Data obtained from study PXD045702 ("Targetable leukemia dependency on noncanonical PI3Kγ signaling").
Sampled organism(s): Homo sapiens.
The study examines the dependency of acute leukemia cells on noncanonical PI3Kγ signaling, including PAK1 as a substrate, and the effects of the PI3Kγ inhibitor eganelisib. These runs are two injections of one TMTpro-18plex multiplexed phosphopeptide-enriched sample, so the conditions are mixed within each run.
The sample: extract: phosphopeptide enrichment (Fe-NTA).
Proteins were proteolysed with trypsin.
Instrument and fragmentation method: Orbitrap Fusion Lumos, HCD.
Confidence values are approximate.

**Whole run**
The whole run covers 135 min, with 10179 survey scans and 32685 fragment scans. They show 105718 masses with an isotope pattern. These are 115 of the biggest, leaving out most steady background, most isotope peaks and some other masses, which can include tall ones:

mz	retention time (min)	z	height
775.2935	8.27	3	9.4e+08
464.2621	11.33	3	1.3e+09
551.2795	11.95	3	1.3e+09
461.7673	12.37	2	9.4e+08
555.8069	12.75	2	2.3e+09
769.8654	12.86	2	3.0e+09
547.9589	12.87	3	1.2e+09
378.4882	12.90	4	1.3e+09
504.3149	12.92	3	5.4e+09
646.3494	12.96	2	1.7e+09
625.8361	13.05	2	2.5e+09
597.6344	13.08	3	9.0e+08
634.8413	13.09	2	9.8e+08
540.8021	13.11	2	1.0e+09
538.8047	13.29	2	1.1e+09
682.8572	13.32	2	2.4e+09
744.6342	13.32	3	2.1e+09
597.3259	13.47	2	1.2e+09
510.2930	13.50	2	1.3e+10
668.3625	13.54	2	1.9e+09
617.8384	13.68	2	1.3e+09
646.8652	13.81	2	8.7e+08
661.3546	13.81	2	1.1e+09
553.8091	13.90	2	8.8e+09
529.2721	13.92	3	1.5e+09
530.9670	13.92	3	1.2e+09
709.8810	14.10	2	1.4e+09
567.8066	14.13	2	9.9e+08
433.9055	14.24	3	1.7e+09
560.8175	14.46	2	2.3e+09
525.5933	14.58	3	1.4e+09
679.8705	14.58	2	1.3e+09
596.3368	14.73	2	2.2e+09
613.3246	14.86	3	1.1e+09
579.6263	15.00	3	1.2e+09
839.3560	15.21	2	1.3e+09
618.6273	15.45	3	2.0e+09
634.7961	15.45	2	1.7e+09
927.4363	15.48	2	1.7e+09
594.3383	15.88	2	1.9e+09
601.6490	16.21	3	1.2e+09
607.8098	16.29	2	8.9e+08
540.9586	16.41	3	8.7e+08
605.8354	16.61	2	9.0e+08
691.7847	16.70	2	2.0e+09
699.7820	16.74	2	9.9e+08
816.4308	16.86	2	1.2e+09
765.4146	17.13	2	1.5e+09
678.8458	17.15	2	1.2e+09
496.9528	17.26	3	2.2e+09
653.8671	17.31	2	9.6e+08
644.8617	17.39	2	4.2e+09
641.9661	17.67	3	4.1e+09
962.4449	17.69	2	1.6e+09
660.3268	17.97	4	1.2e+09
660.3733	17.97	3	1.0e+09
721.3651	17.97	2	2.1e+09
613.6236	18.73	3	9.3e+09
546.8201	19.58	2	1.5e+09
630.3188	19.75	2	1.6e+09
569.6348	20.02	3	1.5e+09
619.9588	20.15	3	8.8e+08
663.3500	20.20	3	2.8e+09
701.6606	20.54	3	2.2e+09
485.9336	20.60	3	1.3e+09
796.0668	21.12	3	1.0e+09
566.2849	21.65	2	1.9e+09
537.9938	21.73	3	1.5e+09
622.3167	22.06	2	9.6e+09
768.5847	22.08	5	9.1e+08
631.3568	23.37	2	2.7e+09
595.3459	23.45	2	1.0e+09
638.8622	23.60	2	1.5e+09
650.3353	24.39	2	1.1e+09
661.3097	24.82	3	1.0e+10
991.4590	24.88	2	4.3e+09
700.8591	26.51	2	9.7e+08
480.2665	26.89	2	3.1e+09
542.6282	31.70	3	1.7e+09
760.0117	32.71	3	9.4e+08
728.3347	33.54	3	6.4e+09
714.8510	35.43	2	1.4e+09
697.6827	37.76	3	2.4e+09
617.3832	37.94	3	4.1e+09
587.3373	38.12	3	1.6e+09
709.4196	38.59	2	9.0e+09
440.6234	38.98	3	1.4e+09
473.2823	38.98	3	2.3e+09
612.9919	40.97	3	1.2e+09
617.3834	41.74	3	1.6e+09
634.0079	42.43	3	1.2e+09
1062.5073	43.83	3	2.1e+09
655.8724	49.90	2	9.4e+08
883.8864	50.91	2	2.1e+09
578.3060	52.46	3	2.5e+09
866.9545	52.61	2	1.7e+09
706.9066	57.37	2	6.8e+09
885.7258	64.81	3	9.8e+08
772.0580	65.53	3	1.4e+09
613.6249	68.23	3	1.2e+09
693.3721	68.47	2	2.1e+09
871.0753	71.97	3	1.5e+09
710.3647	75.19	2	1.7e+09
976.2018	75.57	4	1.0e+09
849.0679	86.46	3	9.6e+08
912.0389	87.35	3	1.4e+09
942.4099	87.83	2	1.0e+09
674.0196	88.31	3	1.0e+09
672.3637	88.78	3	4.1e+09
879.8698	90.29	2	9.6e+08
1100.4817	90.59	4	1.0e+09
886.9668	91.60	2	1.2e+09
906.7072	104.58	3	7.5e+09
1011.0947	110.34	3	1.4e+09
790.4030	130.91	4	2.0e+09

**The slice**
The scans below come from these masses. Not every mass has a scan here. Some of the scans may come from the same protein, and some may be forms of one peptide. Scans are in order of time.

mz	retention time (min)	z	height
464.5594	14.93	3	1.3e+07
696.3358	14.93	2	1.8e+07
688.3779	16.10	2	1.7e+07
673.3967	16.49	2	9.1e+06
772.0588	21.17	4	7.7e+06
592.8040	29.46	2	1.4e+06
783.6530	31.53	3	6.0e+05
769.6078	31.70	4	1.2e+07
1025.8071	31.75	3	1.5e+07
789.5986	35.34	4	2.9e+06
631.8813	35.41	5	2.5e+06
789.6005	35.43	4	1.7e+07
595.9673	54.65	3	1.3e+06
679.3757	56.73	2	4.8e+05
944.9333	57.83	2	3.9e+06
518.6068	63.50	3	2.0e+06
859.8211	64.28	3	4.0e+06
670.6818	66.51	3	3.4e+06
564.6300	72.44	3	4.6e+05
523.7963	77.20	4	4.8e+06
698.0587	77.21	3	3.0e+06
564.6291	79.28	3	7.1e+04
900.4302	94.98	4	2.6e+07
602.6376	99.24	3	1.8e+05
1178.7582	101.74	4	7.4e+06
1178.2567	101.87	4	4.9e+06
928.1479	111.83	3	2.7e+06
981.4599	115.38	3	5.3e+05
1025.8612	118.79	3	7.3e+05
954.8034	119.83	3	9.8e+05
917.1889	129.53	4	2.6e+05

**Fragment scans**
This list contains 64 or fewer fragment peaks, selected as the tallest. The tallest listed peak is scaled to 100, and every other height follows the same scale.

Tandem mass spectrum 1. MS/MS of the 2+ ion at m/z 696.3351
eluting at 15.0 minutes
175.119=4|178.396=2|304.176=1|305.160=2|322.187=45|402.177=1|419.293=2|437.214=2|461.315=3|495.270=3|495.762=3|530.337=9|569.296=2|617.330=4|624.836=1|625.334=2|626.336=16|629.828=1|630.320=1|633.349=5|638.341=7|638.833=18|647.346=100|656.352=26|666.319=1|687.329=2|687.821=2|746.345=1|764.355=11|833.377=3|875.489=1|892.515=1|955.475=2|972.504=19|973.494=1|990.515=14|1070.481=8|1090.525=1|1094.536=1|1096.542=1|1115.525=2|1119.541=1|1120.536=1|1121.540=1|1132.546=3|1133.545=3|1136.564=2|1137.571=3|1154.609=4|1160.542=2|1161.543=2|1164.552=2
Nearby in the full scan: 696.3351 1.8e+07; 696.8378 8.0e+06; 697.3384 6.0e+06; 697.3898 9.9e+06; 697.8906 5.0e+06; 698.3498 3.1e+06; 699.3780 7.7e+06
Peak identities: y1 +R (175.119); y2 +F (322.187); y3 +D (437.214); y6 +PTE (764.355); b1 +(tmtpro)-R (461.315); b6 (1070.481); y2-H2O (304.176); y2-NH3 (305.160); y6-H2O (746.345); y7-H3PO4 (833.377); b2-H3PO4 (530.337); b6-H3PO4 (972.504); parent-H3PO4++ (647.346); parent-H2O++ (687.329); parent-NH3++ (687.821)
Best candidate: (tmtpro)-RS(ph)PTEDFR
Certainty: 0.99
Source protein: RNA-binding protein 12B (RBM12B, Q8IXT5)

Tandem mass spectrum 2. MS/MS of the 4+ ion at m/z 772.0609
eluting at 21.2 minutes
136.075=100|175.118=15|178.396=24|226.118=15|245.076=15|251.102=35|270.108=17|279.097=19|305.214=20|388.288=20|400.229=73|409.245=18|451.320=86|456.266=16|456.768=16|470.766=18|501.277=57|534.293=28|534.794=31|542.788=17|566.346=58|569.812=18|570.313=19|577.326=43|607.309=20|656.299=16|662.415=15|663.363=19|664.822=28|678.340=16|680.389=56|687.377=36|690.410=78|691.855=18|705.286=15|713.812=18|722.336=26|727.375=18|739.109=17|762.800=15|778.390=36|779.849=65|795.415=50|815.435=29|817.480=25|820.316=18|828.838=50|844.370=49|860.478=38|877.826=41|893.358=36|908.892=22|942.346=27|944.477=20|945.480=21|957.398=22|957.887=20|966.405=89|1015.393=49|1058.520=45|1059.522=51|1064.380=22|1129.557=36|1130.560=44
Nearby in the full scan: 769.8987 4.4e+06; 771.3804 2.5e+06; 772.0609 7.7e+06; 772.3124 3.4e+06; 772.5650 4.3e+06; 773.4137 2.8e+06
Peak identities: y1 +K(tmtpro) (451.320); y2 +D (566.346); y3 +N (680.389); y4 +D (795.415); b4 (817.480); b4++ (409.245); b8++ (705.286); b9++ +D (762.800); b10++ +D (820.316); b11++ +D (877.826); b12++ +E (942.346); b14++ +ED (1064.380); y3-NH3 (663.363); y4-NH3 (778.390); b8-H3PO4++ (656.299); b9-H3PO4++ (713.812); b11-H3PO4++ (828.838); b12-H3PO4++ (893.358); b13-H3PO4++ (957.887); b14-H3PO4++ (1015.393); imm Y (136.075); cleaved tag (305.214)
Best candidate: (tmtpro)-RQIDS(ph)S(ph)EEDDDEEDYDNDK(tmtpro)
Certainty: 0.99
Source protein: Chromodomain-helicase-DNA-binding protein 1 (CHD1, O14646)

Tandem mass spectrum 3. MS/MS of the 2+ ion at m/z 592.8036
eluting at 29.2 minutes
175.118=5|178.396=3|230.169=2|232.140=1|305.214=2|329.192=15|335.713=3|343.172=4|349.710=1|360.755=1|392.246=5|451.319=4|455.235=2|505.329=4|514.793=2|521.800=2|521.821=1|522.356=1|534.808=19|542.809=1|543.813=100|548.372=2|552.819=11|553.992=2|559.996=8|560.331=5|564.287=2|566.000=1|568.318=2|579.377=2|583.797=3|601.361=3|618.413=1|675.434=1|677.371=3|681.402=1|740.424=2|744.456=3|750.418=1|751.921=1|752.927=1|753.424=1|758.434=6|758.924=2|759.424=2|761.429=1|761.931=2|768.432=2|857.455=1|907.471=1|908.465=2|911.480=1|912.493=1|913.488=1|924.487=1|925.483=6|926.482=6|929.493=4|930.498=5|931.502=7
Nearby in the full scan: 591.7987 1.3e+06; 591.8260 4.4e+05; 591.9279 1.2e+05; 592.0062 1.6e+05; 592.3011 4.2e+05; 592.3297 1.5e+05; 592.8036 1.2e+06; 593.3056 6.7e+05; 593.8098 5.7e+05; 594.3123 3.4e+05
Peak identities: y1 +R (175.118); y2 +G (232.140); y3 +P (329.192); b1 +(tmtpro)-S (392.246); b2 +L (505.329); b5-H3PO4 (758.434); parent-H3PO4++ (543.813); parent-H2O++ (583.797); cleaved tag (305.214)
Best candidate: (tmtpro)-SLSS(ph)PPGR
Certainty: 0.65
Close rivals: (tmtpro)-SLS(ph)SPPGR, probability 0.30
These differ only in where the modification sits.
Source protein: von Willebrand factor A domain-containing protein 5B2 (VWA5B2, Q8N398)

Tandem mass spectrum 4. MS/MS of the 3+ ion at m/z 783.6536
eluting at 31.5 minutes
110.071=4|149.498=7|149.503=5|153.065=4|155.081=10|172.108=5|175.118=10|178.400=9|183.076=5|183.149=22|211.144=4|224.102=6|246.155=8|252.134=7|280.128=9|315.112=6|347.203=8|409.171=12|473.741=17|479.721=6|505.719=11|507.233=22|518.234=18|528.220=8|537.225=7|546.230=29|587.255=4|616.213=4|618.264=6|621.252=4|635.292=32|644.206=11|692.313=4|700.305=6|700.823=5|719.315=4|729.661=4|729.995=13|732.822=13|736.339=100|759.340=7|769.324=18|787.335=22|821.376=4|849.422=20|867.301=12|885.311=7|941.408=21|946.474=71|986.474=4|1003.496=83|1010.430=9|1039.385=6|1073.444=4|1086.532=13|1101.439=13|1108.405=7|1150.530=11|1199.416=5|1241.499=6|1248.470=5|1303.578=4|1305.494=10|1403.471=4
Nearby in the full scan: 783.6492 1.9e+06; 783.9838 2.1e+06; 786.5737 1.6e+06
Peak identities: y1 +R (175.118); y2 +A (246.155); y3 +T (347.203); y4 +C(cam) (507.233); y5 +Q (635.292); y6 +T (736.339); y7 +I (849.422); y8 +P (946.474); y8++ (473.741); y9 +G (1003.496); y10 +M(ox) (1150.530); y13++ +PGC(cam) (732.822); b5 (644.206); b8 +PGS (885.311); b10 +PG (1039.385); b11 +C(cam) (1199.416); b13 +M(ox)G (1403.471); y5-NH3 (618.264); y6-NH3 (719.315); y9-NH3 (986.474); y10-CH4SO (1086.532); y12-CH4SO (1303.578); y13-CH4SO++ (700.823); b2-H3PO4 (183.076); b3-H3PO4 (280.128); b4-H3PO4 (409.171); b5-H3PO4 (546.230); b7-H3PO4 (700.305); b8-H3PO4 (787.335); b8-H2O (867.301); b10-H3PO4 (941.408); b11-H3PO4 (1101.439); b12-H3PO4 (1248.470); b13-H3PO4 (1305.494); a5 (616.213); PG internal (155.081); PI-CO internal (183.149); PI internal (211.144); PGC(cam) internal (315.112); PEHPG internal (518.234); imm H (110.071)
Best candidate: (ac)-AS(ph)PEHPGSPGC(cam)M(ox)GPITQC(cam)TAR
Certainty: 0.99
Source protein: Sorting nexin-20 (SNX20, Q7Z614)

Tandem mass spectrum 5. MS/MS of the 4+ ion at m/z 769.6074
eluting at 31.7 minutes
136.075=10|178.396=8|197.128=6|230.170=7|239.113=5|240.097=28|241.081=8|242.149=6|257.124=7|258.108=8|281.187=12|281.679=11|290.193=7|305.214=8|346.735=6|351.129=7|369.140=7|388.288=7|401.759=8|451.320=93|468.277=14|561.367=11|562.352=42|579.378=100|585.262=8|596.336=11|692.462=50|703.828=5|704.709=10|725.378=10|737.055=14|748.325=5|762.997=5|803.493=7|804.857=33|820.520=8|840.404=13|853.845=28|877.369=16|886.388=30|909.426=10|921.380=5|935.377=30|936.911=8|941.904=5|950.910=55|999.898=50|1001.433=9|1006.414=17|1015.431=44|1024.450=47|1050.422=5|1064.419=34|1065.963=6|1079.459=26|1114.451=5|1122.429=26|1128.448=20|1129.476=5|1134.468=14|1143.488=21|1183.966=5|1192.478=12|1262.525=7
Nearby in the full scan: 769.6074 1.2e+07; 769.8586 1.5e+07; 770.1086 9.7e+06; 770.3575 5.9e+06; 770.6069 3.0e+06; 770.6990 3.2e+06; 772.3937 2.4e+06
Peak identities: y1 +K(tmtpro) (451.320); y2 +Q (579.378); y2++ (290.193); y3 +L (692.462); y3++ (346.735); y4 +Q (820.520); b1 +(tmtpro)-Y (468.277); b2 +Q (596.336); b3 +E (725.378); b4 +D (840.404); b6 +S(ph)D (1122.429); b11++ (853.845); b12++ +Y (935.377); b13++ +E (999.898); b14++ +E (1064.419); b15++ +Q (1128.448); b16++ +Q (1192.478); y2-H2O (561.367); y2-NH3 (562.352); y2-NH3++ (281.679); y4-NH3 (803.493); b5-H3PO4 (909.426); b6-H3PO4 (1024.450); b9-H3PO4++ (703.828); b11-H3PO4++ (804.857); b12-H3PO4++ (886.388); b13-H3PO4++ (950.910); b14-H3PO4++ (1015.431); b15-H3PO4++ (1079.459); b16-H3PO4++ (1143.488); b16-NH3++ (1183.966); QE-H2O internal (240.097); QL internal (242.149); QQ internal (257.124); QE internal (258.108); PERSD internal (585.262); PERSDY internal (748.325); imm Y (136.075); cleaved tag (305.214)
Best candidate: (tmtpro)-YQEDS(ph)DPERSDYEEQQLQK(tmtpro)
Certainty: 0.99
Source protein: RNA demethylase ALKBH5 (ALKBH5, Q6P6C2)

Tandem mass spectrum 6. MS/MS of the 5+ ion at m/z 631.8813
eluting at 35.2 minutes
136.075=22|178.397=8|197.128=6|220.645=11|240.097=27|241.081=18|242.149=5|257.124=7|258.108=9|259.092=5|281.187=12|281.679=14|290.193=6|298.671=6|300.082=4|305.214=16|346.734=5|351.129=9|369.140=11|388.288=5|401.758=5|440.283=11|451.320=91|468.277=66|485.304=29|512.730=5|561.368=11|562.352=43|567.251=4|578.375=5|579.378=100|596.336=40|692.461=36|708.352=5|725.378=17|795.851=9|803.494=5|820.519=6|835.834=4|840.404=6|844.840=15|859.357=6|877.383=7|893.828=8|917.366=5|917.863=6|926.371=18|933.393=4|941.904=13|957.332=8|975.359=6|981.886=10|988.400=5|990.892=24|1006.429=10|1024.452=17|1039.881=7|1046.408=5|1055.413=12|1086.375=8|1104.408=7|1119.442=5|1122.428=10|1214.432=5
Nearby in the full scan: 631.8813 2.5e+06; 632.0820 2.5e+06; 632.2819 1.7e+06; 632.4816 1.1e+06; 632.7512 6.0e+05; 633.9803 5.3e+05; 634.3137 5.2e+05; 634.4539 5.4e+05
Compared with scan 5, this peptide measures about 79.97 Da heavier. Recurring here: that scan's b4, b6, y1, y2, y2++, y3, y3++ and y4. Shifted by that mass, divided by the ion's charge: that scan's b11++ to 893.828, b12++ to 975.359, b13++ to 1039.881, b14++ to 1104.408.
Peak identities: y1 +K(tmtpro) (451.320); y2 +Q (579.378); y2++ (290.193); y3 +L (692.461); y3++ (346.734); y4 +Q (820.519); b1 +(tmtpro)-Y (468.277); b2 +Q (596.336); b3 +E (725.378); b4 +D (840.404); b6 +S(ph)D (1122.428); b11++ (893.828); b12++ +Y (975.359); b13++ +E (1039.881); b14++ +E (1104.408); y2-H2O (561.368); y2-NH3 (562.352); y2-NH3++ (281.679); y4-NH3 (803.494); b3-NH3 (708.352); b6-H3PO4 (1024.452); b11-H3PO4++ (844.840); b12-H3PO4++ (926.371); b13-H3PO4++ (990.892); b14-H3PO4++ (1055.413); b15-H3PO4++ (1119.442); a1 (440.283); QE-H2O internal (240.097); EE-H2O internal (241.081); QL internal (242.149); QQ internal (257.124); QE internal (258.108); EE internal (259.092); imm Y (136.075); cleaved tag (305.214)
Best candidate: (tmtpro)-YQEDS(ph)DPERS(ph)DYEEQQLQK(tmtpro)
Certainty: 0.99
Source protein: RNA demethylase ALKBH5 (ALKBH5, Q6P6C2)

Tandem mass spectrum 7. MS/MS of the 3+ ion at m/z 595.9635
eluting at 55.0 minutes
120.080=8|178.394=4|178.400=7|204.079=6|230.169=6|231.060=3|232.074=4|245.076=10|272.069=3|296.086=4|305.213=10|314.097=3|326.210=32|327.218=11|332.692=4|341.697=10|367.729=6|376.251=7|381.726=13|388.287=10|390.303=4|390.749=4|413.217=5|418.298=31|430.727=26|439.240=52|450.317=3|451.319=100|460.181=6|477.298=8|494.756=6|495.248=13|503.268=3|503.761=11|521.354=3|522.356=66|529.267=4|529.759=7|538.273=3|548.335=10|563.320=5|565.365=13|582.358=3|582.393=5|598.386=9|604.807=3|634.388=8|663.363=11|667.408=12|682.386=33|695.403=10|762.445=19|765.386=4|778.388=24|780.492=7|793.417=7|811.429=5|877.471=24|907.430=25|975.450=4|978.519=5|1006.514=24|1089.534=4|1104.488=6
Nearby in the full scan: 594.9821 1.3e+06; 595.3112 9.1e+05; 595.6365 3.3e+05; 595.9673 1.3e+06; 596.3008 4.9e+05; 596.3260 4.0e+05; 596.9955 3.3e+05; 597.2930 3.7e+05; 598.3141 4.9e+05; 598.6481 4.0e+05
Peak identities: y1 +K(tmtpro) (451.319); y2 +A (522.356); y3 +C(cam) (682.386); y3++ (341.697); y4 +E (811.429); b1 +(tmtpro)-L (418.298); b2 +F (565.365); b5 +S(ph)QD (975.450); b6 +E (1104.488); y4-H2O (793.417); b3-H3PO4 (634.388); b4-H3PO4 (762.445); b5-H3PO4 (877.471); b6-H3PO4 (1006.514); a1 (390.303); C(cam)A-CO internal (204.079); C(cam)A internal (232.074); DE internal (245.076); imm F (120.080); cleaved tag (305.213)
Best candidate: (tmtpro)-LFS(ph)QDEC(cam)AK(tmtpro)
Certainty: 0.99
Source protein: RNA demethylase ALKBH5 (ALKBH5, Q6P6C2)

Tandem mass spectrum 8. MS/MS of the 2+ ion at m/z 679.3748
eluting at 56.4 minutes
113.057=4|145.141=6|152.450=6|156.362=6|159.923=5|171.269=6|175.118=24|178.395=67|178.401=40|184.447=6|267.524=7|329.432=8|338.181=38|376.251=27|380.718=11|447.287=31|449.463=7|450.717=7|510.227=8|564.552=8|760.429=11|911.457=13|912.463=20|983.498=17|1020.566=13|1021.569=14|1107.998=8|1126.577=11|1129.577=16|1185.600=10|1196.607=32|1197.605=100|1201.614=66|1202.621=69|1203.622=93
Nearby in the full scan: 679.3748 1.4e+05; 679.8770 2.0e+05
Peak identities: y1 +R (175.118); y2 +Y (338.181); y7 (911.457); b1 +(tmtpro)-A (376.251); b2 +A (447.287); b7 (1020.566); b5-H2O (760.429); b7 M+1 (1021.569)
Best candidate: (tmtpro)-AAPFSLEYR
Certainty: 0.75
Close rivals: something unlisted, probability 0.25
Source protein: Inorganic pyrophosphatase (PPA1, Q15181), if the peptide is right

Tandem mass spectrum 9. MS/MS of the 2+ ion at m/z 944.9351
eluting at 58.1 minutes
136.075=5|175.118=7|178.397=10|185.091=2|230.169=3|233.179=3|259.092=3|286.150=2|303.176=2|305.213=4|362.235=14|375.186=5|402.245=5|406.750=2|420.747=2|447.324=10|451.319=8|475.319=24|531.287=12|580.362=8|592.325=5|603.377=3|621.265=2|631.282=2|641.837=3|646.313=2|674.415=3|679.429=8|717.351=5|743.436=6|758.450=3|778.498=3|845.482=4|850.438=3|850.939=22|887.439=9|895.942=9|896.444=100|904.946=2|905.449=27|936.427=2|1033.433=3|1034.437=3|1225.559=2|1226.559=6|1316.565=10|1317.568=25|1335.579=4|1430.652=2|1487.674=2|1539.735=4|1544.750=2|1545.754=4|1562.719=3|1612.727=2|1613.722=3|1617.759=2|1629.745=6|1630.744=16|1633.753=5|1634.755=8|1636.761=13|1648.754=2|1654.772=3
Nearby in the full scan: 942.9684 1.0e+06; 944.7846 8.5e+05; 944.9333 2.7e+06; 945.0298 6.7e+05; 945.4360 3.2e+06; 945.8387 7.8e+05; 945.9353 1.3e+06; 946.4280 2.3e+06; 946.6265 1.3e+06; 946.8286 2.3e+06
Peak identities: y1 +R (175.118); y2 +Q (303.176); y3 +V (402.245); y4 +E (531.287); y5 +D (646.313); y6 +A (717.351); b1 +(tmtpro)-G (362.235); b2 +L (475.319); b4 +PW (758.450); b5 +S (845.482); y2-NH3 (286.150); y9-H3PO4 (1033.433); y11-H3PO4 (1316.565); a2 (447.324); parent-H3PO4++ (895.942); cleaved tag (305.213); y9-H3PO4 M+1 (1034.437)
Best candidate: (tmtpro)-GLPWSC(cam)S(ph)ADEVQR
Certainty: 0.95
Source protein: Heterogeneous nuclear ribonucleoprotein H (HNRNPH1, P31943)

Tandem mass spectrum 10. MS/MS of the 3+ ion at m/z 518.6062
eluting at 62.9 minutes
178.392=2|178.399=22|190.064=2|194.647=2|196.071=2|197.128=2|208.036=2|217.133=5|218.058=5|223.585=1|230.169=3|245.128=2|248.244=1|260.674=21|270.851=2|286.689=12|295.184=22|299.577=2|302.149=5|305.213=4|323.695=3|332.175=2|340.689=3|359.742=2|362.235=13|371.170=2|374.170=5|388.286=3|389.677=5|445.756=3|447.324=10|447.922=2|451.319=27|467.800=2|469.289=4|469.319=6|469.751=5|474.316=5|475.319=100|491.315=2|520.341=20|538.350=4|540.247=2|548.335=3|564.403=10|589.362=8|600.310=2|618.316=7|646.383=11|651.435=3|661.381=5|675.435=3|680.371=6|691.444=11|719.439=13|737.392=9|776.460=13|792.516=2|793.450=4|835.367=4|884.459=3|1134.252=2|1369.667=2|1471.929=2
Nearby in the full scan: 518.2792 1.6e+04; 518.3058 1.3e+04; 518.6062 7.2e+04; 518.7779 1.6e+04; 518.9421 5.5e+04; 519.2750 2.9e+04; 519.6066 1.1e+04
Peak identities: y1 +K(tmtpro) (451.319); y2 +S(ph) (618.316); y3++ +C(cam) (389.677); y4 +G (835.367); y6++ +PF (540.247); b1 +(tmtpro)-G (362.235); b2 +L (475.319); b4 +PF (719.439); b5 +G (776.460); y2-H3PO4 (520.341); y2-H2O (600.310); y2-H3PO4++ (260.674); y3-H3PO4 (680.371); y3-H3PO4++ (340.689); y4-H3PO4 (737.392); y5-H3PO4 (884.459); a2 (447.324); a4 (691.444); GC(cam)-CO internal (190.064); PF-CO internal (217.133); GC(cam) internal (218.058); PF internal (245.128); PFG internal (302.149); cleaved tag (305.213)
Best candidate: (tmtpro)-GLPFGC(cam)S(ph)K(tmtpro)
Certainty: 0.99
Source protein: Heterogeneous nuclear ribonucleoprotein H (HNRNPH1, P31943) (or a close relative)

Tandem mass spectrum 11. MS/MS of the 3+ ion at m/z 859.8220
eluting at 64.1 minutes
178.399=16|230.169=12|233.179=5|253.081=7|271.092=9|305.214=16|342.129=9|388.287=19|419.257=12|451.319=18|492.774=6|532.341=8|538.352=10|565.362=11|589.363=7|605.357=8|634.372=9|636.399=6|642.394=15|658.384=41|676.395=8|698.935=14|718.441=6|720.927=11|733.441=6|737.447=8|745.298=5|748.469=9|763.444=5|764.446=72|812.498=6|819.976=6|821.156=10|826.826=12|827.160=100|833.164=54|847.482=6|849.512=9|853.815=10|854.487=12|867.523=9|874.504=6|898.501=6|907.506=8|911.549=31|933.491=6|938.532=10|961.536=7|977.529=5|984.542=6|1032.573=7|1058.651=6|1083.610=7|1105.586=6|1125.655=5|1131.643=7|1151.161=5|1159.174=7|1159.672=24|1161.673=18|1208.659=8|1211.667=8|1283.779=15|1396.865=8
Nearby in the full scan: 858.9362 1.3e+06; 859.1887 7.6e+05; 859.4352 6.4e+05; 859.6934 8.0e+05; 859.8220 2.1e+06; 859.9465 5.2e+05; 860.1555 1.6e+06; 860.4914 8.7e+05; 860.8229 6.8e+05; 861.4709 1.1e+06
Peak identities: y1 +K(tmtpro) (451.319); y2 +S (538.352); y4 +PE (764.446); y6 +SK(tmtpro) (1283.779); y6++ (642.394); y7 +I (1396.865); y7++ (698.935); y8++ +V (748.469); y9++ +Q (812.498); y11++ +PT (911.549); b1 +(tmtpro)-N (419.257); b2 +L (532.341); b3 +G (589.363); b11++ (907.506); b4-H3PO4 (658.384); b7-H3PO4 (984.542); b8-H3PO4 (1083.610); b11-H2O++ (898.501); parent-H3PO4+++ (827.160); parent-H2O+++ (853.815); cleaved tag (305.214)
Best candidate: (tmtpro)-NLGS(ph)PTQVISK(tmtpro)PESK(tmtpro)
Certainty: 0.98
Source protein: TERF1-interacting nuclear factor 2 (TINF2, Q9BSI4)

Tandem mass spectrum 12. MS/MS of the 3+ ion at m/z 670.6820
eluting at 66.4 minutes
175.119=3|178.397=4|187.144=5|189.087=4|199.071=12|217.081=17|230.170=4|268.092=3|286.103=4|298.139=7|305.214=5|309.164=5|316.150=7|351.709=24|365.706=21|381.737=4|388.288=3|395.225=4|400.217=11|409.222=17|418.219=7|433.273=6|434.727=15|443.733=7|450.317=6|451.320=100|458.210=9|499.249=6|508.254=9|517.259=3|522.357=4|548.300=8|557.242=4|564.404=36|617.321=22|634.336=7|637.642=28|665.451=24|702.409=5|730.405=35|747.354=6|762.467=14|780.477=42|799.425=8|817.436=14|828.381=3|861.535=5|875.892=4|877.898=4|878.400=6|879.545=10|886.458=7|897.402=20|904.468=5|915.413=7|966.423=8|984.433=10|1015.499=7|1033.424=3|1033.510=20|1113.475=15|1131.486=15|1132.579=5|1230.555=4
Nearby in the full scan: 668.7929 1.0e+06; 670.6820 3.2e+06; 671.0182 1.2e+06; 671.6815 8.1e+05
Peak identities: y1 +K(tmtpro) (451.320); y2 +L (564.404); y3 +T (665.451); y4 +D (780.477); y5 +V (879.545); b1 +(tmtpro)-Q (433.273); b2 +D (548.300); b4 +S(ph)L (828.381); b5 +S (915.413); b7 +SE (1131.486); b8 +V (1230.555); y4-H2O (762.467); y4-H2O++ (381.737); y5-H2O (861.535); b3-H3PO4 (617.321); b4-H3PO4 (730.405); b5-H3PO4 (817.436); b5-H2O (897.402); b6-H3PO4 (904.468); b6-H2O (984.433); b7-H3PO4 (1033.510); b7-H2O (1113.475); b8-H3PO4 (1132.579); SE-CO internal (189.087); SE-H2O internal (199.071); SE internal (217.081); SEV-H2O internal (298.139); SEV internal (316.150); cleaved tag (305.214)
Best candidate: (tmtpro)-QDS(ph)LSSEVDTLK(tmtpro)
Certainty: 0.99
Source protein: Golgin subfamily A member 3 (GOLGA3, Q08378)

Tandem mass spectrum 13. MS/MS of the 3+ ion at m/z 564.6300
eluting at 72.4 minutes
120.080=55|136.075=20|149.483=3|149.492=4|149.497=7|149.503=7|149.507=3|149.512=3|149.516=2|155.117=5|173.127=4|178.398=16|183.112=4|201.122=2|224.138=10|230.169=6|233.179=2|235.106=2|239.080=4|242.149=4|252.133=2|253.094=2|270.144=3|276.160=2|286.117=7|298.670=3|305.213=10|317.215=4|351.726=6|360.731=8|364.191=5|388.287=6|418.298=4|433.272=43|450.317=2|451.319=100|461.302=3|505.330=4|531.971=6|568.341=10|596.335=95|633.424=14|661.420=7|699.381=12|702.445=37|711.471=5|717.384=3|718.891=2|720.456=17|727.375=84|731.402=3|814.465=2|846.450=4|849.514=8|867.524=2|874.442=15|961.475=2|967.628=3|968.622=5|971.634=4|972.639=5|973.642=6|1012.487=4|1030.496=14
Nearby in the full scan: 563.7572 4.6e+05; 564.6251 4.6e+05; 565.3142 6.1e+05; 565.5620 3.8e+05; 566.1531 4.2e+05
Peak identities: y1 +K(tmtpro) (451.319); y3 +S(ph)L (731.402); b1 +(tmtpro)-Q (433.272); b2 +Y (596.335); b3 +M (727.375); b4 +F (874.442); b5 +S (961.475); y3-H3PO4 (633.424); y3-H3PO4++ (317.215); y4-H3PO4 (720.456); y4-H3PO4++ (360.731); y5-H3PO4 (867.524); b6-H3PO4 (1030.496); a2 (568.341); a3 (699.381); a4 (846.450); parent-H3PO4+++ (531.971); FS internal (235.106); imm F (120.080); imm Y (136.075); cleaved tag (305.213)
Best candidate: (tmtpro)-QYMFSS(ph)LK(tmtpro)
Certainty: 0.99
Source protein: X-ray repair cross-complementing protein 5 (XRCC5, P13010)

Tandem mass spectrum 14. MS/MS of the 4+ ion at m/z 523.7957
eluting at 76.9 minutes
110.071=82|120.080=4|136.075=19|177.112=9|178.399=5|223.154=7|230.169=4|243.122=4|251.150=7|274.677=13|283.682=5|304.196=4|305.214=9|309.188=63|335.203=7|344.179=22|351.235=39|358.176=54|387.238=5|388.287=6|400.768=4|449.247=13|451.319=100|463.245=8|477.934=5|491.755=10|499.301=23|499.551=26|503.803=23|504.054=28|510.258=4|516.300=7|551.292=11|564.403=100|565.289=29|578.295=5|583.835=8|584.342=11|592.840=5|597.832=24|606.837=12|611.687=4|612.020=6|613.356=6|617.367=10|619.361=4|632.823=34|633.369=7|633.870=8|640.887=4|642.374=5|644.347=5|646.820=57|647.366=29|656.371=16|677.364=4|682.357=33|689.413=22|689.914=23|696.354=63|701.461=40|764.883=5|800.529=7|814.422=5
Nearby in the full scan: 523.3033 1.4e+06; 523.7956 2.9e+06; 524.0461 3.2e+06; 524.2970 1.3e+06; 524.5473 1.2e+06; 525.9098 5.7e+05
Peak identities: y1 +K(tmtpro) (451.319); y2 +L (564.403); y3 +H (701.461); y3++ (351.235); y4 +V (800.529); y4++ (400.768); y7++ +GFY (584.342); y8++ +L (640.887); y9++ +P (689.413); b2++ +(tmtpro)-SR (274.677); b3++ +S(ph) (358.176); b5++ +PL (463.245); b6++ +G (491.755); b7++ +F (565.289); b8++ +Y (646.820); b9++ +V (696.354); b10++ +H (764.883); b10+++ (510.258); b3-H3PO4 (617.367); b3-H3PO4++ (309.188); b7-H3PO4++ (516.300); b8-H3PO4++ (597.832); b9-H3PO4++ (647.366); parent-H3PO4++++ (499.301); HL-CO internal (223.154); HL internal (251.150); PLGFY internal (578.295); PLGFYV internal (677.364); imm H (110.071); imm F (120.080); imm Y (136.075); cleaved tag (305.214); parent-H3PO4++++ M+1 (499.551); y9++ M+1 (689.914)
Best candidate: (tmtpro)-SRS(ph)PLGFYVHLK(tmtpro)
Certainty: 0.98
Source protein: RNA-binding protein 12B (RBM12B, Q8IXT5)

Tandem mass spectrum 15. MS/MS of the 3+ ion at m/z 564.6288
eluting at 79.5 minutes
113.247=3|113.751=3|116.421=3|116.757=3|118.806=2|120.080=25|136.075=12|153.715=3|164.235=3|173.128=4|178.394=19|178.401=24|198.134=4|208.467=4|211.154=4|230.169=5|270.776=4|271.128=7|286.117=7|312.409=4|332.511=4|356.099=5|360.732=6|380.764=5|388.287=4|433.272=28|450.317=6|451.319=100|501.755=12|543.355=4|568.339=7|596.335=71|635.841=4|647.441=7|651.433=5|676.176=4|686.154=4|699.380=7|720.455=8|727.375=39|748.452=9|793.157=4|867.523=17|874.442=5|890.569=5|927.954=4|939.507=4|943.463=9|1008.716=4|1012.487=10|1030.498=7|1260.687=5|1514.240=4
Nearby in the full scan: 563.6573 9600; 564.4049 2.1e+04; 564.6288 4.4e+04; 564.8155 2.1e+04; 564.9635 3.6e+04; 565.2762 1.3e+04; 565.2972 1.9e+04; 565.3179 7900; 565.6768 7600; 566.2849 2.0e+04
The same precursor as scan 13, but 7 min later. A modification may sit on another residue here, which would move the fragments between the two sites. Shared peaks include that scan's b1, b2, b3, b4 and y1.
Peak identities: y1 +K(tmtpro) (451.319); y3 +SL (651.433); b1 +(tmtpro)-Q (433.272); b2 +Y (596.335); b3 +M (727.375); b4 +F (874.442); y4-H3PO4 (720.455); y4-H3PO4++ (360.732); y5-H3PO4 (867.523); b5-H3PO4 (943.463); b6-H3PO4 (1030.498); a2 (568.339); a3 (699.380); imm F (120.080); imm Y (136.075)
Best candidate: (tmtpro)-QYMFS(ph)SLK(tmtpro)
Certainty: 0.95
Source protein: X-ray repair cross-complementing protein 5 (XRCC5, P13010)

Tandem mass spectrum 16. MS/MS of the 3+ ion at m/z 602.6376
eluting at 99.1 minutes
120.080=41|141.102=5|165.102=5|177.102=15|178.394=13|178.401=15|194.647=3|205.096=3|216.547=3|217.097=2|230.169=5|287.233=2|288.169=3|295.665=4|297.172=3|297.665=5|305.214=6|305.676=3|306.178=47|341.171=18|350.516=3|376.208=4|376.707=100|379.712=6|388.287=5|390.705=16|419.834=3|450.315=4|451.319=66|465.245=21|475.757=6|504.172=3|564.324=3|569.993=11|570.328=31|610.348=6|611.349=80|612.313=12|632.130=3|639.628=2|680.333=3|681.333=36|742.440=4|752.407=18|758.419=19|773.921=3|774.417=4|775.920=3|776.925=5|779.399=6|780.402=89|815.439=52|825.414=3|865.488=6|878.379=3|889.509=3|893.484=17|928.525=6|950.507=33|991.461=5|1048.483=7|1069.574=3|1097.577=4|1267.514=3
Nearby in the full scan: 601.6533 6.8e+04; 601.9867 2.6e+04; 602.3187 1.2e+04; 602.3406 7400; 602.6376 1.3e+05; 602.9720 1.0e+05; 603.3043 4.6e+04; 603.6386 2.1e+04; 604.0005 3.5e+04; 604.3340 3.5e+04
Peak identities: y1 +K(tmtpro) (451.319); y2 +C(cam) (611.349); y2++ (306.178); y3 +F (758.419); y3++ (379.712); y4 +G (815.439); y5 +L (928.525); b1 +(tmtpro)-C(cam) (465.245); b2 +F (612.313); b4 +S(ph)V (878.379); b5 +L (991.461); b6 +G (1048.483); y2-NH3++ (297.665); b3-H3PO4 (681.333); b4-H3PO4 (780.402); b5-H3PO4 (893.484); b6-H3PO4 (950.507); b7-H3PO4 (1097.577); GF-CO internal (177.102); GF internal (205.096); imm F (120.080); cleaved tag (305.214)
Best candidate: (tmtpro)-C(cam)FS(ph)VLGFC(cam)K(tmtpro)
Certainty: 0.99
Source protein: X-ray repair cross-complementing protein 5 (XRCC5, P13010)

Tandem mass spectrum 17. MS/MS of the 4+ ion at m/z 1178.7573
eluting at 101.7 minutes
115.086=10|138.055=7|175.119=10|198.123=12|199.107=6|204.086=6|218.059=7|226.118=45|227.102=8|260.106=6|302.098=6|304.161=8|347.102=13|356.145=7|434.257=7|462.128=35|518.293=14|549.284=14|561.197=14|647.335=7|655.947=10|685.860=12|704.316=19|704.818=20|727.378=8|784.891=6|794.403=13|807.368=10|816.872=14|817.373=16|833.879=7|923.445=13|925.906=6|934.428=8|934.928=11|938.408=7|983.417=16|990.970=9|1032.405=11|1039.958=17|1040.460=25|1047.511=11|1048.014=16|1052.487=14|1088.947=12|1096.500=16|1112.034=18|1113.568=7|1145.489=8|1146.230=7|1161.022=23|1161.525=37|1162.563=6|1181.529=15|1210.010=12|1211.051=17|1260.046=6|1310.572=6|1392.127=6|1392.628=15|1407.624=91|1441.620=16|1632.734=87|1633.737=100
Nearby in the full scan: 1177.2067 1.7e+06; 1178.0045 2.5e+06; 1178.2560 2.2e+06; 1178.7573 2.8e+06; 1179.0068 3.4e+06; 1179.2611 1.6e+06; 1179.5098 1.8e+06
Peak identities: y1 +R (175.119); y2 +E (304.161); y4 +TI (518.293); y5 +E (647.335); y6 +F (794.403); y7 +E (923.445); y8 +E (1052.487); y9 +E (1181.529); y10 +E (1310.572); y11 +P (1407.624); y11++ (704.316); y13 +PQ (1632.734); y13++ (816.872); b1 +(tmtpro)-E (434.257); b2 +D (549.284); b4 +EE (807.368); b5 +M (938.408); b6++ +K(tmtpro) (685.860); b8++ +T(ph)D (833.879); b11++ +S(ph)DD (1032.405); b12++ +L (1088.947); b13++ +L (1145.489); b14++ +E (1210.010); b7-H3PO4++ (727.378); b8-H3PO4++ (784.891); b10-H3PO4++ (925.906); b11-H3PO4++ (983.417); b12-H3PO4++ (1039.958); b13-H3PO4++ (1096.500); b14-H3PO4++ (1161.022); PQ-CO internal (198.123); PE-CO internal (199.107); C(cam)G internal (218.059); PQ internal (226.118); PE internal (227.102); VC(cam) internal (260.106); GED internal (302.098); C(cam)GE internal (347.102); PEE internal (356.145); C(cam)GED internal (462.128); y11++ M+1 (704.818); y13++ M+1 (817.373); b12-H3PO4++ M+1 (1040.460); b14-H3PO4++ M+1 (1161.525); y13 M+1 (1633.737)
Best candidate: (tmtpro)-EDEEMK(tmtpro)T(ph)DS(ph)DDLLEVC(cam)GEDVPQPEEEEFETIER via the M+2 peak
Certainty: 0.98
Source protein: Chromodomain-helicase-DNA-binding protein 1 (CHD1, O14646)

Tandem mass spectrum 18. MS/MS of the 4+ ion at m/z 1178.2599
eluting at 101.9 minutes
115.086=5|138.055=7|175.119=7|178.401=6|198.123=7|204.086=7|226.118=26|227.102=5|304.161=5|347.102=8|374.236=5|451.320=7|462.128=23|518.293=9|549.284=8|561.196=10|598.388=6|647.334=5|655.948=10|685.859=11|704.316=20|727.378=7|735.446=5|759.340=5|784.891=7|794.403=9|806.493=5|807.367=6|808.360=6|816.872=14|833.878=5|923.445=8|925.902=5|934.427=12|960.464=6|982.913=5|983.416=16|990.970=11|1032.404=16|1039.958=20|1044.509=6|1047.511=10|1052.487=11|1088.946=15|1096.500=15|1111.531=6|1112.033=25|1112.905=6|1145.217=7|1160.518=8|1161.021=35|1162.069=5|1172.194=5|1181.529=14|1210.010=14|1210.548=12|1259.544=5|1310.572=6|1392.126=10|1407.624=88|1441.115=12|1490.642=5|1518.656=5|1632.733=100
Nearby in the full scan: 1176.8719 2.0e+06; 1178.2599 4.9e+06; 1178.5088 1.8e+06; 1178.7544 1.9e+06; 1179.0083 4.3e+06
Peak identities: y1 +R (175.119); y2 +E (304.161); y4 +TI (518.293); y5 +E (647.334); y6 +F (794.403); y7 +E (923.445); y8 +E (1052.487); y9 +E (1181.529); y10 +E (1310.572); y11 +P (1407.624); y11++ (704.316); y13 +PQ (1632.733); y13++ (816.872); b2 +(tmtpro)-ED (549.284); b4 +EE (807.367); b6++ +MK(tmtpro) (685.859); b8++ +T(ph)D (833.878); b11++ +S(ph)DD (1032.404); b12++ +L (1088.946); b14++ +LE (1210.010); b15++ +V (1259.544); y12-NH3 (1518.656); y12-H2O++ (759.340); y13-NH3++ (808.360); b7-H3PO4++ (727.378); b8-H3PO4++ (784.891); b10-H3PO4++ (925.902); b11-H3PO4++ (983.416); b12-H3PO4++ (1039.958); b13-H3PO4++ (1096.500); b14-H3PO4++ (1161.021); b15-H3PO4++ (1210.548); b19-H3PO4++ (1441.115); b20-H3PO4++ (1490.642); PQ-CO internal (198.123); PQ internal (226.118); PE internal (227.102); C(cam)GE internal (347.102); C(cam)GED internal (462.128)
Best candidate: (tmtpro)-EDEEMK(tmtpro)T(ph)DS(ph)DDLLEVC(cam)GEDVPQPEEEEFETIER
Certainty: 0.99
Source protein: Chromodomain-helicase-DNA-binding protein 1 (CHD1, O14646)

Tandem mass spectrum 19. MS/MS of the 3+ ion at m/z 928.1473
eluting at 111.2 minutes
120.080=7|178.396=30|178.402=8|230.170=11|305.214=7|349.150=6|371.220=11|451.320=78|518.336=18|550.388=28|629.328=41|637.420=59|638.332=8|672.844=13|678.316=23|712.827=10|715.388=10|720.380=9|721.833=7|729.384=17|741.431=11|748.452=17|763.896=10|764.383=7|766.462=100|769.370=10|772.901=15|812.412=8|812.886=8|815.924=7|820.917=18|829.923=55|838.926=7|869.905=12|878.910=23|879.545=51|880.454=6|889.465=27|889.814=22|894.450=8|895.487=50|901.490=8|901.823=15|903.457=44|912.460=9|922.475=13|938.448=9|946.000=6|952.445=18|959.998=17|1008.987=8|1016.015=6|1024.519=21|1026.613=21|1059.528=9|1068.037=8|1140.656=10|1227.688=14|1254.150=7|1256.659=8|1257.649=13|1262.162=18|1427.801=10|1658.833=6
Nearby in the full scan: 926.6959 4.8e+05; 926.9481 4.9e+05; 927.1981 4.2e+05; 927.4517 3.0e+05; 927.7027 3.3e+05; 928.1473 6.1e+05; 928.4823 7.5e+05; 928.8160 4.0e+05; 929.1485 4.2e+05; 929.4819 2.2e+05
Peak identities: y1 +K(tmtpro) (451.320); y2 +V (550.388); y3 +S (637.420); y4 +E (766.462); y5 +I (879.545); y6 +F (1026.613); y7 +N (1140.656); y8 +S (1227.688); y10 +SL (1427.801); b2 +(tmtpro)-GR (518.336); b11++ (678.316); b12++ +S (721.833); b15++ +LSN (878.910); b16++ +F (952.445); b17++ +I (1008.987); y4-H2O (748.452); b5-H3PO4 (741.431); b5-H3PO4++ (371.220); b11-H3PO4 (1257.649); b11-H3PO4++ (629.328); b12-H3PO4++ (672.844); b12-H2O++ (712.827); b13-H3PO4++ (729.384); b13-H2O++ (769.370); b14-H3PO4++ (772.901); b14-H2O++ (812.886); b15-H3PO4 (1658.833); b15-H3PO4++ (829.923); b15-H2O++ (869.905); b16-H3PO4++ (903.457); b17-H3PO4++ (959.998); b18-H3PO4++ (1024.519); b19-H3PO4++ (1068.037); parent-H3PO4+++ (895.487); parent-NH3+++ (922.475); SNF internal (349.150); imm F (120.080); cleaved tag (305.214)
Best candidate: (tmtpro)-GRPGS(ph)GTSGVDSLSNFIESVK(tmtpro)
Certainty: 0.80
Close rivals: (tmtpro)-GRPGSGTS(ph)GVDSLSNFIESVK(tmtpro), probability 0.15
These differ only in where the modification sits.
Source protein: RNA-binding protein 12B (RBM12B, Q8IXT5)

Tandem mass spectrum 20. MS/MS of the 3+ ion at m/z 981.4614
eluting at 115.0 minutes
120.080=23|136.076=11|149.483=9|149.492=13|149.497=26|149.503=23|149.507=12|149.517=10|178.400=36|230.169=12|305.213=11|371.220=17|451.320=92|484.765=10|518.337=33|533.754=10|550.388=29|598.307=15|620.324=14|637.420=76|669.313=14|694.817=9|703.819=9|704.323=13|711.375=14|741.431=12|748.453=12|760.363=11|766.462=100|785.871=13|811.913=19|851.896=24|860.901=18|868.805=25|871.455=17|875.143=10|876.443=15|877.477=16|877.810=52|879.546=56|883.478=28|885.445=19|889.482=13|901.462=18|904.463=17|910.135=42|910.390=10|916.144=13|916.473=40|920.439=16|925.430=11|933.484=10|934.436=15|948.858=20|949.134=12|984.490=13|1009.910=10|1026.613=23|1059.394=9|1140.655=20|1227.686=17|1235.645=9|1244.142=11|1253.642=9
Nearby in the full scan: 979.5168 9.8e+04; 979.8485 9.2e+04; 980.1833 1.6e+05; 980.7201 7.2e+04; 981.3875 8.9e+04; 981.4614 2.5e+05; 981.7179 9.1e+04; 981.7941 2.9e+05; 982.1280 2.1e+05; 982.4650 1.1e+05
Peak identities: y1 +K(tmtpro) (451.320); y2 +V (550.388); y3 +S (637.420); y4 +E (766.462); y5 +I (879.546); y6 +F (1026.613); y7 +N (1140.655); y8 +S (1227.686); b2 +(tmtpro)-GR (518.337); y4-H2O (748.453); b5-H3PO4 (741.431); b5-H3PO4++ (371.220); b8-H3PO4++ (533.754); b11-H3PO4++ (669.313); imm F (120.080); cleaved tag (305.213)
Best candidate: (tmtpro)-GRPGS(ph)GTS(ph)GVDS(ph)LSNFIESVK(tmtpro)
Certainty: 0.65
Close rivals: (tmtpro)-GRPGS(ph)GT(ph)SGVDS(ph)LSNFIESVK(tmtpro), probability 0.20; (tmtpro)-GRPGS(ph)GTS(ph)GVDSLS(ph)NFIESVK(tmtpro), probability 0.05
These differ only in where the modification sits.
Source protein: RNA-binding protein 12B (RBM12B, Q8IXT5)

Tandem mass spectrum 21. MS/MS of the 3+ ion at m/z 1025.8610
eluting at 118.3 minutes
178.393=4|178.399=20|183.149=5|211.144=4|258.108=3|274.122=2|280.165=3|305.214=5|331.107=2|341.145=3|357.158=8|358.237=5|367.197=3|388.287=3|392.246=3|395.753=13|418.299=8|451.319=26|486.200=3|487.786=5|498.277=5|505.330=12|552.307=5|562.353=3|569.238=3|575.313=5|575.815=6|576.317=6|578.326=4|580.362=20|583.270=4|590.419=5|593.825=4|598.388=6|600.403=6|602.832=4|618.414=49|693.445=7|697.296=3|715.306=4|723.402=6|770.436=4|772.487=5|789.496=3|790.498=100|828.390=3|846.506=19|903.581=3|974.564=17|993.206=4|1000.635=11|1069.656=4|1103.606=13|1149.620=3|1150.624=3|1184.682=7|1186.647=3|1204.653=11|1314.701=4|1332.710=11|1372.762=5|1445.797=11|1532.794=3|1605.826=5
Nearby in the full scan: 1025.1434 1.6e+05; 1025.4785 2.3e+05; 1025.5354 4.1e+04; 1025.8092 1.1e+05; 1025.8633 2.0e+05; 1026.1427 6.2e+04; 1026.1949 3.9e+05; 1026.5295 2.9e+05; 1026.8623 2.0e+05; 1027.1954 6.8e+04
Peak identities: y1 +K(tmtpro) (451.319); y2 +E (580.362); y3 +L (693.445); y4 +P (790.498); y4++ (395.753); y5 +L (903.581); y6 +P (1000.635); b1 +(tmtpro)-L (418.299); b2 +S (505.330); b3 +L (618.414); b5 +PM (846.506); b6 +Q (974.564); b7 +E (1103.606); b8 +T (1204.653); b9 +Q (1332.710); b10 +L (1445.797); b11 +C(cam) (1605.826); y2-H2O (562.353); y4-H2O (772.487); y7-H3PO4 (1069.656); y7-H2O (1149.620); y7-H2O++ (575.313); y8-H3PO4 (1184.682); y10-H3PO4 (1372.762); y11-H3PO4 (1532.794); b3-H2O (600.403); b8-H2O (1186.647); b9-H2O (1314.701); a3 (590.419); parent-H3PO4+++ (993.206); LP-CO internal (183.149); LP internal (211.144); QE internal (258.108); LC(cam) internal (274.122); PMQ internal (357.158); PMQE internal (486.200); PMQETQ internal (715.306); cleaved tag (305.214); y7-H2O++ M+1 (575.815); y7-H2O++ M+2 (576.317); y7-H2O M+1 (1150.624)
Best candidate: (tmtpro)-LSLPMQETQLC(cam)STDS(ph)PLPLEK(tmtpro)
Certainty: 0.99
Source protein: Golgin subfamily A member 3 (GOLGA3, Q08378)

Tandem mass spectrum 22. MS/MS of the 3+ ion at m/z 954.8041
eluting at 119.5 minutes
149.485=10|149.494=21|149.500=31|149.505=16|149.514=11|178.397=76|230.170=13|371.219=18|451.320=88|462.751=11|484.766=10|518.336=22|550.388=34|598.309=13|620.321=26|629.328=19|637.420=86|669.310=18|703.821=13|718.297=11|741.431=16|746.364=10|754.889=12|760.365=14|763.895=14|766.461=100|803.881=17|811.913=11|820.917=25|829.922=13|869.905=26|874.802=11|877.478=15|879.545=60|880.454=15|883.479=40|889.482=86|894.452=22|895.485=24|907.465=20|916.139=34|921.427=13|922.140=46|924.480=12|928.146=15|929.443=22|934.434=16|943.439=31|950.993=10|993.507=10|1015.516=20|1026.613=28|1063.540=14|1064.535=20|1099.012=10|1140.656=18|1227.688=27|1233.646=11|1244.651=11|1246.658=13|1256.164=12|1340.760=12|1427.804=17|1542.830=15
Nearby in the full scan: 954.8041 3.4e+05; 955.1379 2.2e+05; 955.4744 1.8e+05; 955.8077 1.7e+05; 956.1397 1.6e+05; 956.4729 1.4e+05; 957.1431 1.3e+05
Peak identities: y1 +K(tmtpro) (451.320); y2 +V (550.388); y3 +S (637.420); y4 +E (766.461); y5 +I (879.545); y6 +F (1026.613); y7 +N (1140.656); y8 +S (1227.688); y9 +L (1340.760); y10 +S (1427.804); y11 +D (1542.830); b2 +(tmtpro)-GR (518.336); b11++ (718.297); b5-H3PO4 (741.431); b5-H3PO4++ (371.219); b11-H3PO4++ (669.310); b15-H3PO4++ (869.905); b16-H3PO4++ (943.439); parent-H3PO4+++ (922.140)
Best candidate: (tmtpro)-GRPGS(ph)GTS(ph)GVDSLSNFIESVK(tmtpro)
Certainty: 0.70
Close rivals: (tmtpro)-GRPGS(ph)GT(ph)SGVDSLSNFIESVK(tmtpro), probability 0.25
These differ only in where the modification sits.
Source protein: RNA-binding protein 12B (RBM12B, Q8IXT5)

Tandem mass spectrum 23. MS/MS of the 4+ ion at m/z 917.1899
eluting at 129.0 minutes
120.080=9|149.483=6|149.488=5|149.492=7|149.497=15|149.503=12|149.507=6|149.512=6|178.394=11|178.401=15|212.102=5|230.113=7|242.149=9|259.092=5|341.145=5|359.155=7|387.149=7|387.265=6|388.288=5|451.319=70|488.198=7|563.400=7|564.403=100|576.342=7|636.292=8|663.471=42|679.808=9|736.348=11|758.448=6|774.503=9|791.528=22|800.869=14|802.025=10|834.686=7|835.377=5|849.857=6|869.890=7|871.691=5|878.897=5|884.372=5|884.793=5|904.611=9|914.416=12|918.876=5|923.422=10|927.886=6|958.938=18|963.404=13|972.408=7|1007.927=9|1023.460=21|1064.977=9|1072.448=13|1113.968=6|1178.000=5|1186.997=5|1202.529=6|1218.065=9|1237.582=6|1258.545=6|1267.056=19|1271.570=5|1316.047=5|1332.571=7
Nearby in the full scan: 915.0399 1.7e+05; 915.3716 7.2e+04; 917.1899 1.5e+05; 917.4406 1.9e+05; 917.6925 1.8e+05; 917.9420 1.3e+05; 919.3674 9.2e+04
Peak identities: y1 +K(tmtpro) (451.319); y2 +L (564.403); y3 +V (663.471); y4 +Q (791.528); y5 +L (904.611); b2 +(tmtpro)-RD (576.342); b11++ (849.857); b14++ +SSA (972.408); b15++ +A (1007.927); b16++ +E (1072.448); b18++ +TQ (1186.997); b20++ +EE (1316.047); y4-NH3 (774.503); b4-H2O (758.448); b8-H3PO4 (1271.570); b8-H3PO4++ (636.292); b9-H3PO4++ (679.808); b10-H3PO4++ (736.348); b11-H3PO4++ (800.869); b12-H2O++ (884.372); b13-H2O++ (927.886); b14-H3PO4++ (923.422); b14-H2O++ (963.404); b15-H3PO4++ (958.938); b16-H3PO4++ (1023.460); b17-H2O++ (1113.968); b18-H2O++ (1178.000); b19-H3PO4++ (1202.529); b20-H3PO4++ (1267.056); b21-H3PO4++ (1332.571); TQ-H2O internal (212.102); TQ internal (230.113); LQ internal (242.149); EE internal (259.092); ETQ-H2O internal (341.145); ETQ internal (359.155); QEE internal (387.149); ETQE internal (488.198)
Best candidate: (tmtpro)-RDSIC(cam)S(ph)S(ph)VSLESSAAETQEEMLQVLK(tmtpro)
Certainty: 0.35
Close rivals: (tmtpro)-RDS(ph)IC(cam)S(ph)SVSLESSAAETQEEMLQVLK(tmtpro), probability 0.35; (tmtpro)-RDS(ph)IC(cam)SS(ph)VSLESSAAETQEEMLQVLK(tmtpro), probability 0.25
These differ only in where the modification sits.
Source protein: Golgin subfamily A member 3 (GOLGA3, Q08378)

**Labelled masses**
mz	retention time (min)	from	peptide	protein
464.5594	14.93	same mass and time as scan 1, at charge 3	(tmtpro)-RS(ph)PTEDFR	RBM12B
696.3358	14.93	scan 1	(tmtpro)-RS(ph)PTEDFR	RBM12B
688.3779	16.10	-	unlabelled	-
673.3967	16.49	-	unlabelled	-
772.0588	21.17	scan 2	(tmtpro)-RQIDS(ph)S(ph)EEDDDEEDYDNDK(tmtpro)	CHD1
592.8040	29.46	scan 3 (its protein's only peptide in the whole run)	(tmtpro)-SLSS(ph)PPGR (site uncertain)	VWA5B2 (rests on one peptide)
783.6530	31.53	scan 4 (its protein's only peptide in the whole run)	(ac)-AS(ph)PEHPGSPGC(cam)M(ox)GPITQC(cam)TAR	SNX20 (rests on one peptide)
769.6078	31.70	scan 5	(tmtpro)-YQEDS(ph)DPERSDYEEQQLQK(tmtpro)	ALKBH5
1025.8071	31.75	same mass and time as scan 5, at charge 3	(tmtpro)-YQEDS(ph)DPERSDYEEQQLQK(tmtpro)	ALKBH5
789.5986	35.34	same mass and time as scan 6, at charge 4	(tmtpro)-YQEDS(ph)DPERS(ph)DYEEQQLQK(tmtpro)	ALKBH5
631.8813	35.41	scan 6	(tmtpro)-YQEDS(ph)DPERS(ph)DYEEQQLQK(tmtpro)	ALKBH5
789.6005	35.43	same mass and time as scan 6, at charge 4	(tmtpro)-YQEDS(ph)DPERS(ph)DYEEQQLQK(tmtpro)	ALKBH5
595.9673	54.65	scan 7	(tmtpro)-LFS(ph)QDEC(cam)AK(tmtpro)	ALKBH5
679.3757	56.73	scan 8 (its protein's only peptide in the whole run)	(tmtpro)-AAPFSLEYR (uncertain)	PPA1, if the peptide is right (rests on one peptide)
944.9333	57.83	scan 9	(tmtpro)-GLPWSC(cam)S(ph)ADEVQR	HNRNPH1
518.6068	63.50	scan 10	(tmtpro)-GLPFGC(cam)S(ph)K(tmtpro)	HNRNPH1 (or a close relative)
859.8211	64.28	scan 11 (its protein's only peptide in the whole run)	(tmtpro)-NLGS(ph)PTQVISK(tmtpro)PESK(tmtpro)	TINF2 (rests on one peptide)
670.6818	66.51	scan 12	(tmtpro)-QDS(ph)LSSEVDTLK(tmtpro)	GOLGA3
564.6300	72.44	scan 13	(tmtpro)-QYMFSS(ph)LK(tmtpro)	XRCC5
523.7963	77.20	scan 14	(tmtpro)-SRS(ph)PLGFYVHLK(tmtpro)	RBM12B
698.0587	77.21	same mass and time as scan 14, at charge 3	(tmtpro)-SRS(ph)PLGFYVHLK(tmtpro)	RBM12B
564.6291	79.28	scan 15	(tmtpro)-QYMFS(ph)SLK(tmtpro)	XRCC5
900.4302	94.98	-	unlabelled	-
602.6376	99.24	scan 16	(tmtpro)-C(cam)FS(ph)VLGFC(cam)K(tmtpro)	XRCC5
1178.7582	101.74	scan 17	(tmtpro)-EDEEMK(tmtpro)T(ph)DS(ph)DDLLEVC(cam)GEDVPQPEEEEFETIER via the M+2 peak	CHD1
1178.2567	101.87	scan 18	(tmtpro)-EDEEMK(tmtpro)T(ph)DS(ph)DDLLEVC(cam)GEDVPQPEEEEFETIER	CHD1
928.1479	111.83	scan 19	(tmtpro)-GRPGS(ph)GTSGVDSLSNFIESVK(tmtpro) (site uncertain)	RBM12B
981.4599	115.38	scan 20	(tmtpro)-GRPGS(ph)GTS(ph)GVDS(ph)LSNFIESVK(tmtpro) (site uncertain)	RBM12B
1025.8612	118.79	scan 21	(tmtpro)-LSLPMQETQLC(cam)STDS(ph)PLPLEK(tmtpro)	GOLGA3
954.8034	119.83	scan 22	(tmtpro)-GRPGS(ph)GTS(ph)GVDSLSNFIESVK(tmtpro) (site uncertain)	RBM12B
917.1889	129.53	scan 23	(tmtpro)-RDSIC(cam)S(ph)S(ph)VSLESSAAETQEEMLQVLK(tmtpro) (site uncertain)	GOLGA3

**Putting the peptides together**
- Scans 1, 14, 19, 20 and 22: 3 peptides of RNA-binding protein 12B (RBM12B, Q8IXT5). These scans cover residues 94-114, 278-289 and 637-644 of its 1001 residues.
- Scans 2, 17 and 18: 2 peptides of Chromodomain-helicase-DNA-binding protein 1 (CHD1, O14646). These scans cover residues 211-229 and 244-276 of its 1710 residues.
- Scans 5, 6 and 7: 2 peptides of RNA demethylase ALKBH5 (ALKBH5, Q6P6C2). These scans cover residues 60-78 and 94-102 of its 394 residues.
- Scans 9 and 10: 2 peptides of Heterogeneous nuclear ribonucleoprotein H (HNRNPH1, P31943). These scans cover residues 17-29 and 117-124 of its 449 residues. 1 of the peptides could also come from a close relative.
- Scans 12, 21 and 23: 3 peptides of Golgin subfamily A member 3 (GOLGA3, Q08378). These scans cover residues 126-146, 387-412 and 463-474 of its 1498 residues.
- Scans 13, 15 and 16: 2 peptides of X-ray repair cross-complementing protein 5 (XRCC5, P13010). These scans cover residues 339-347 and 432-439 of its 732 residues.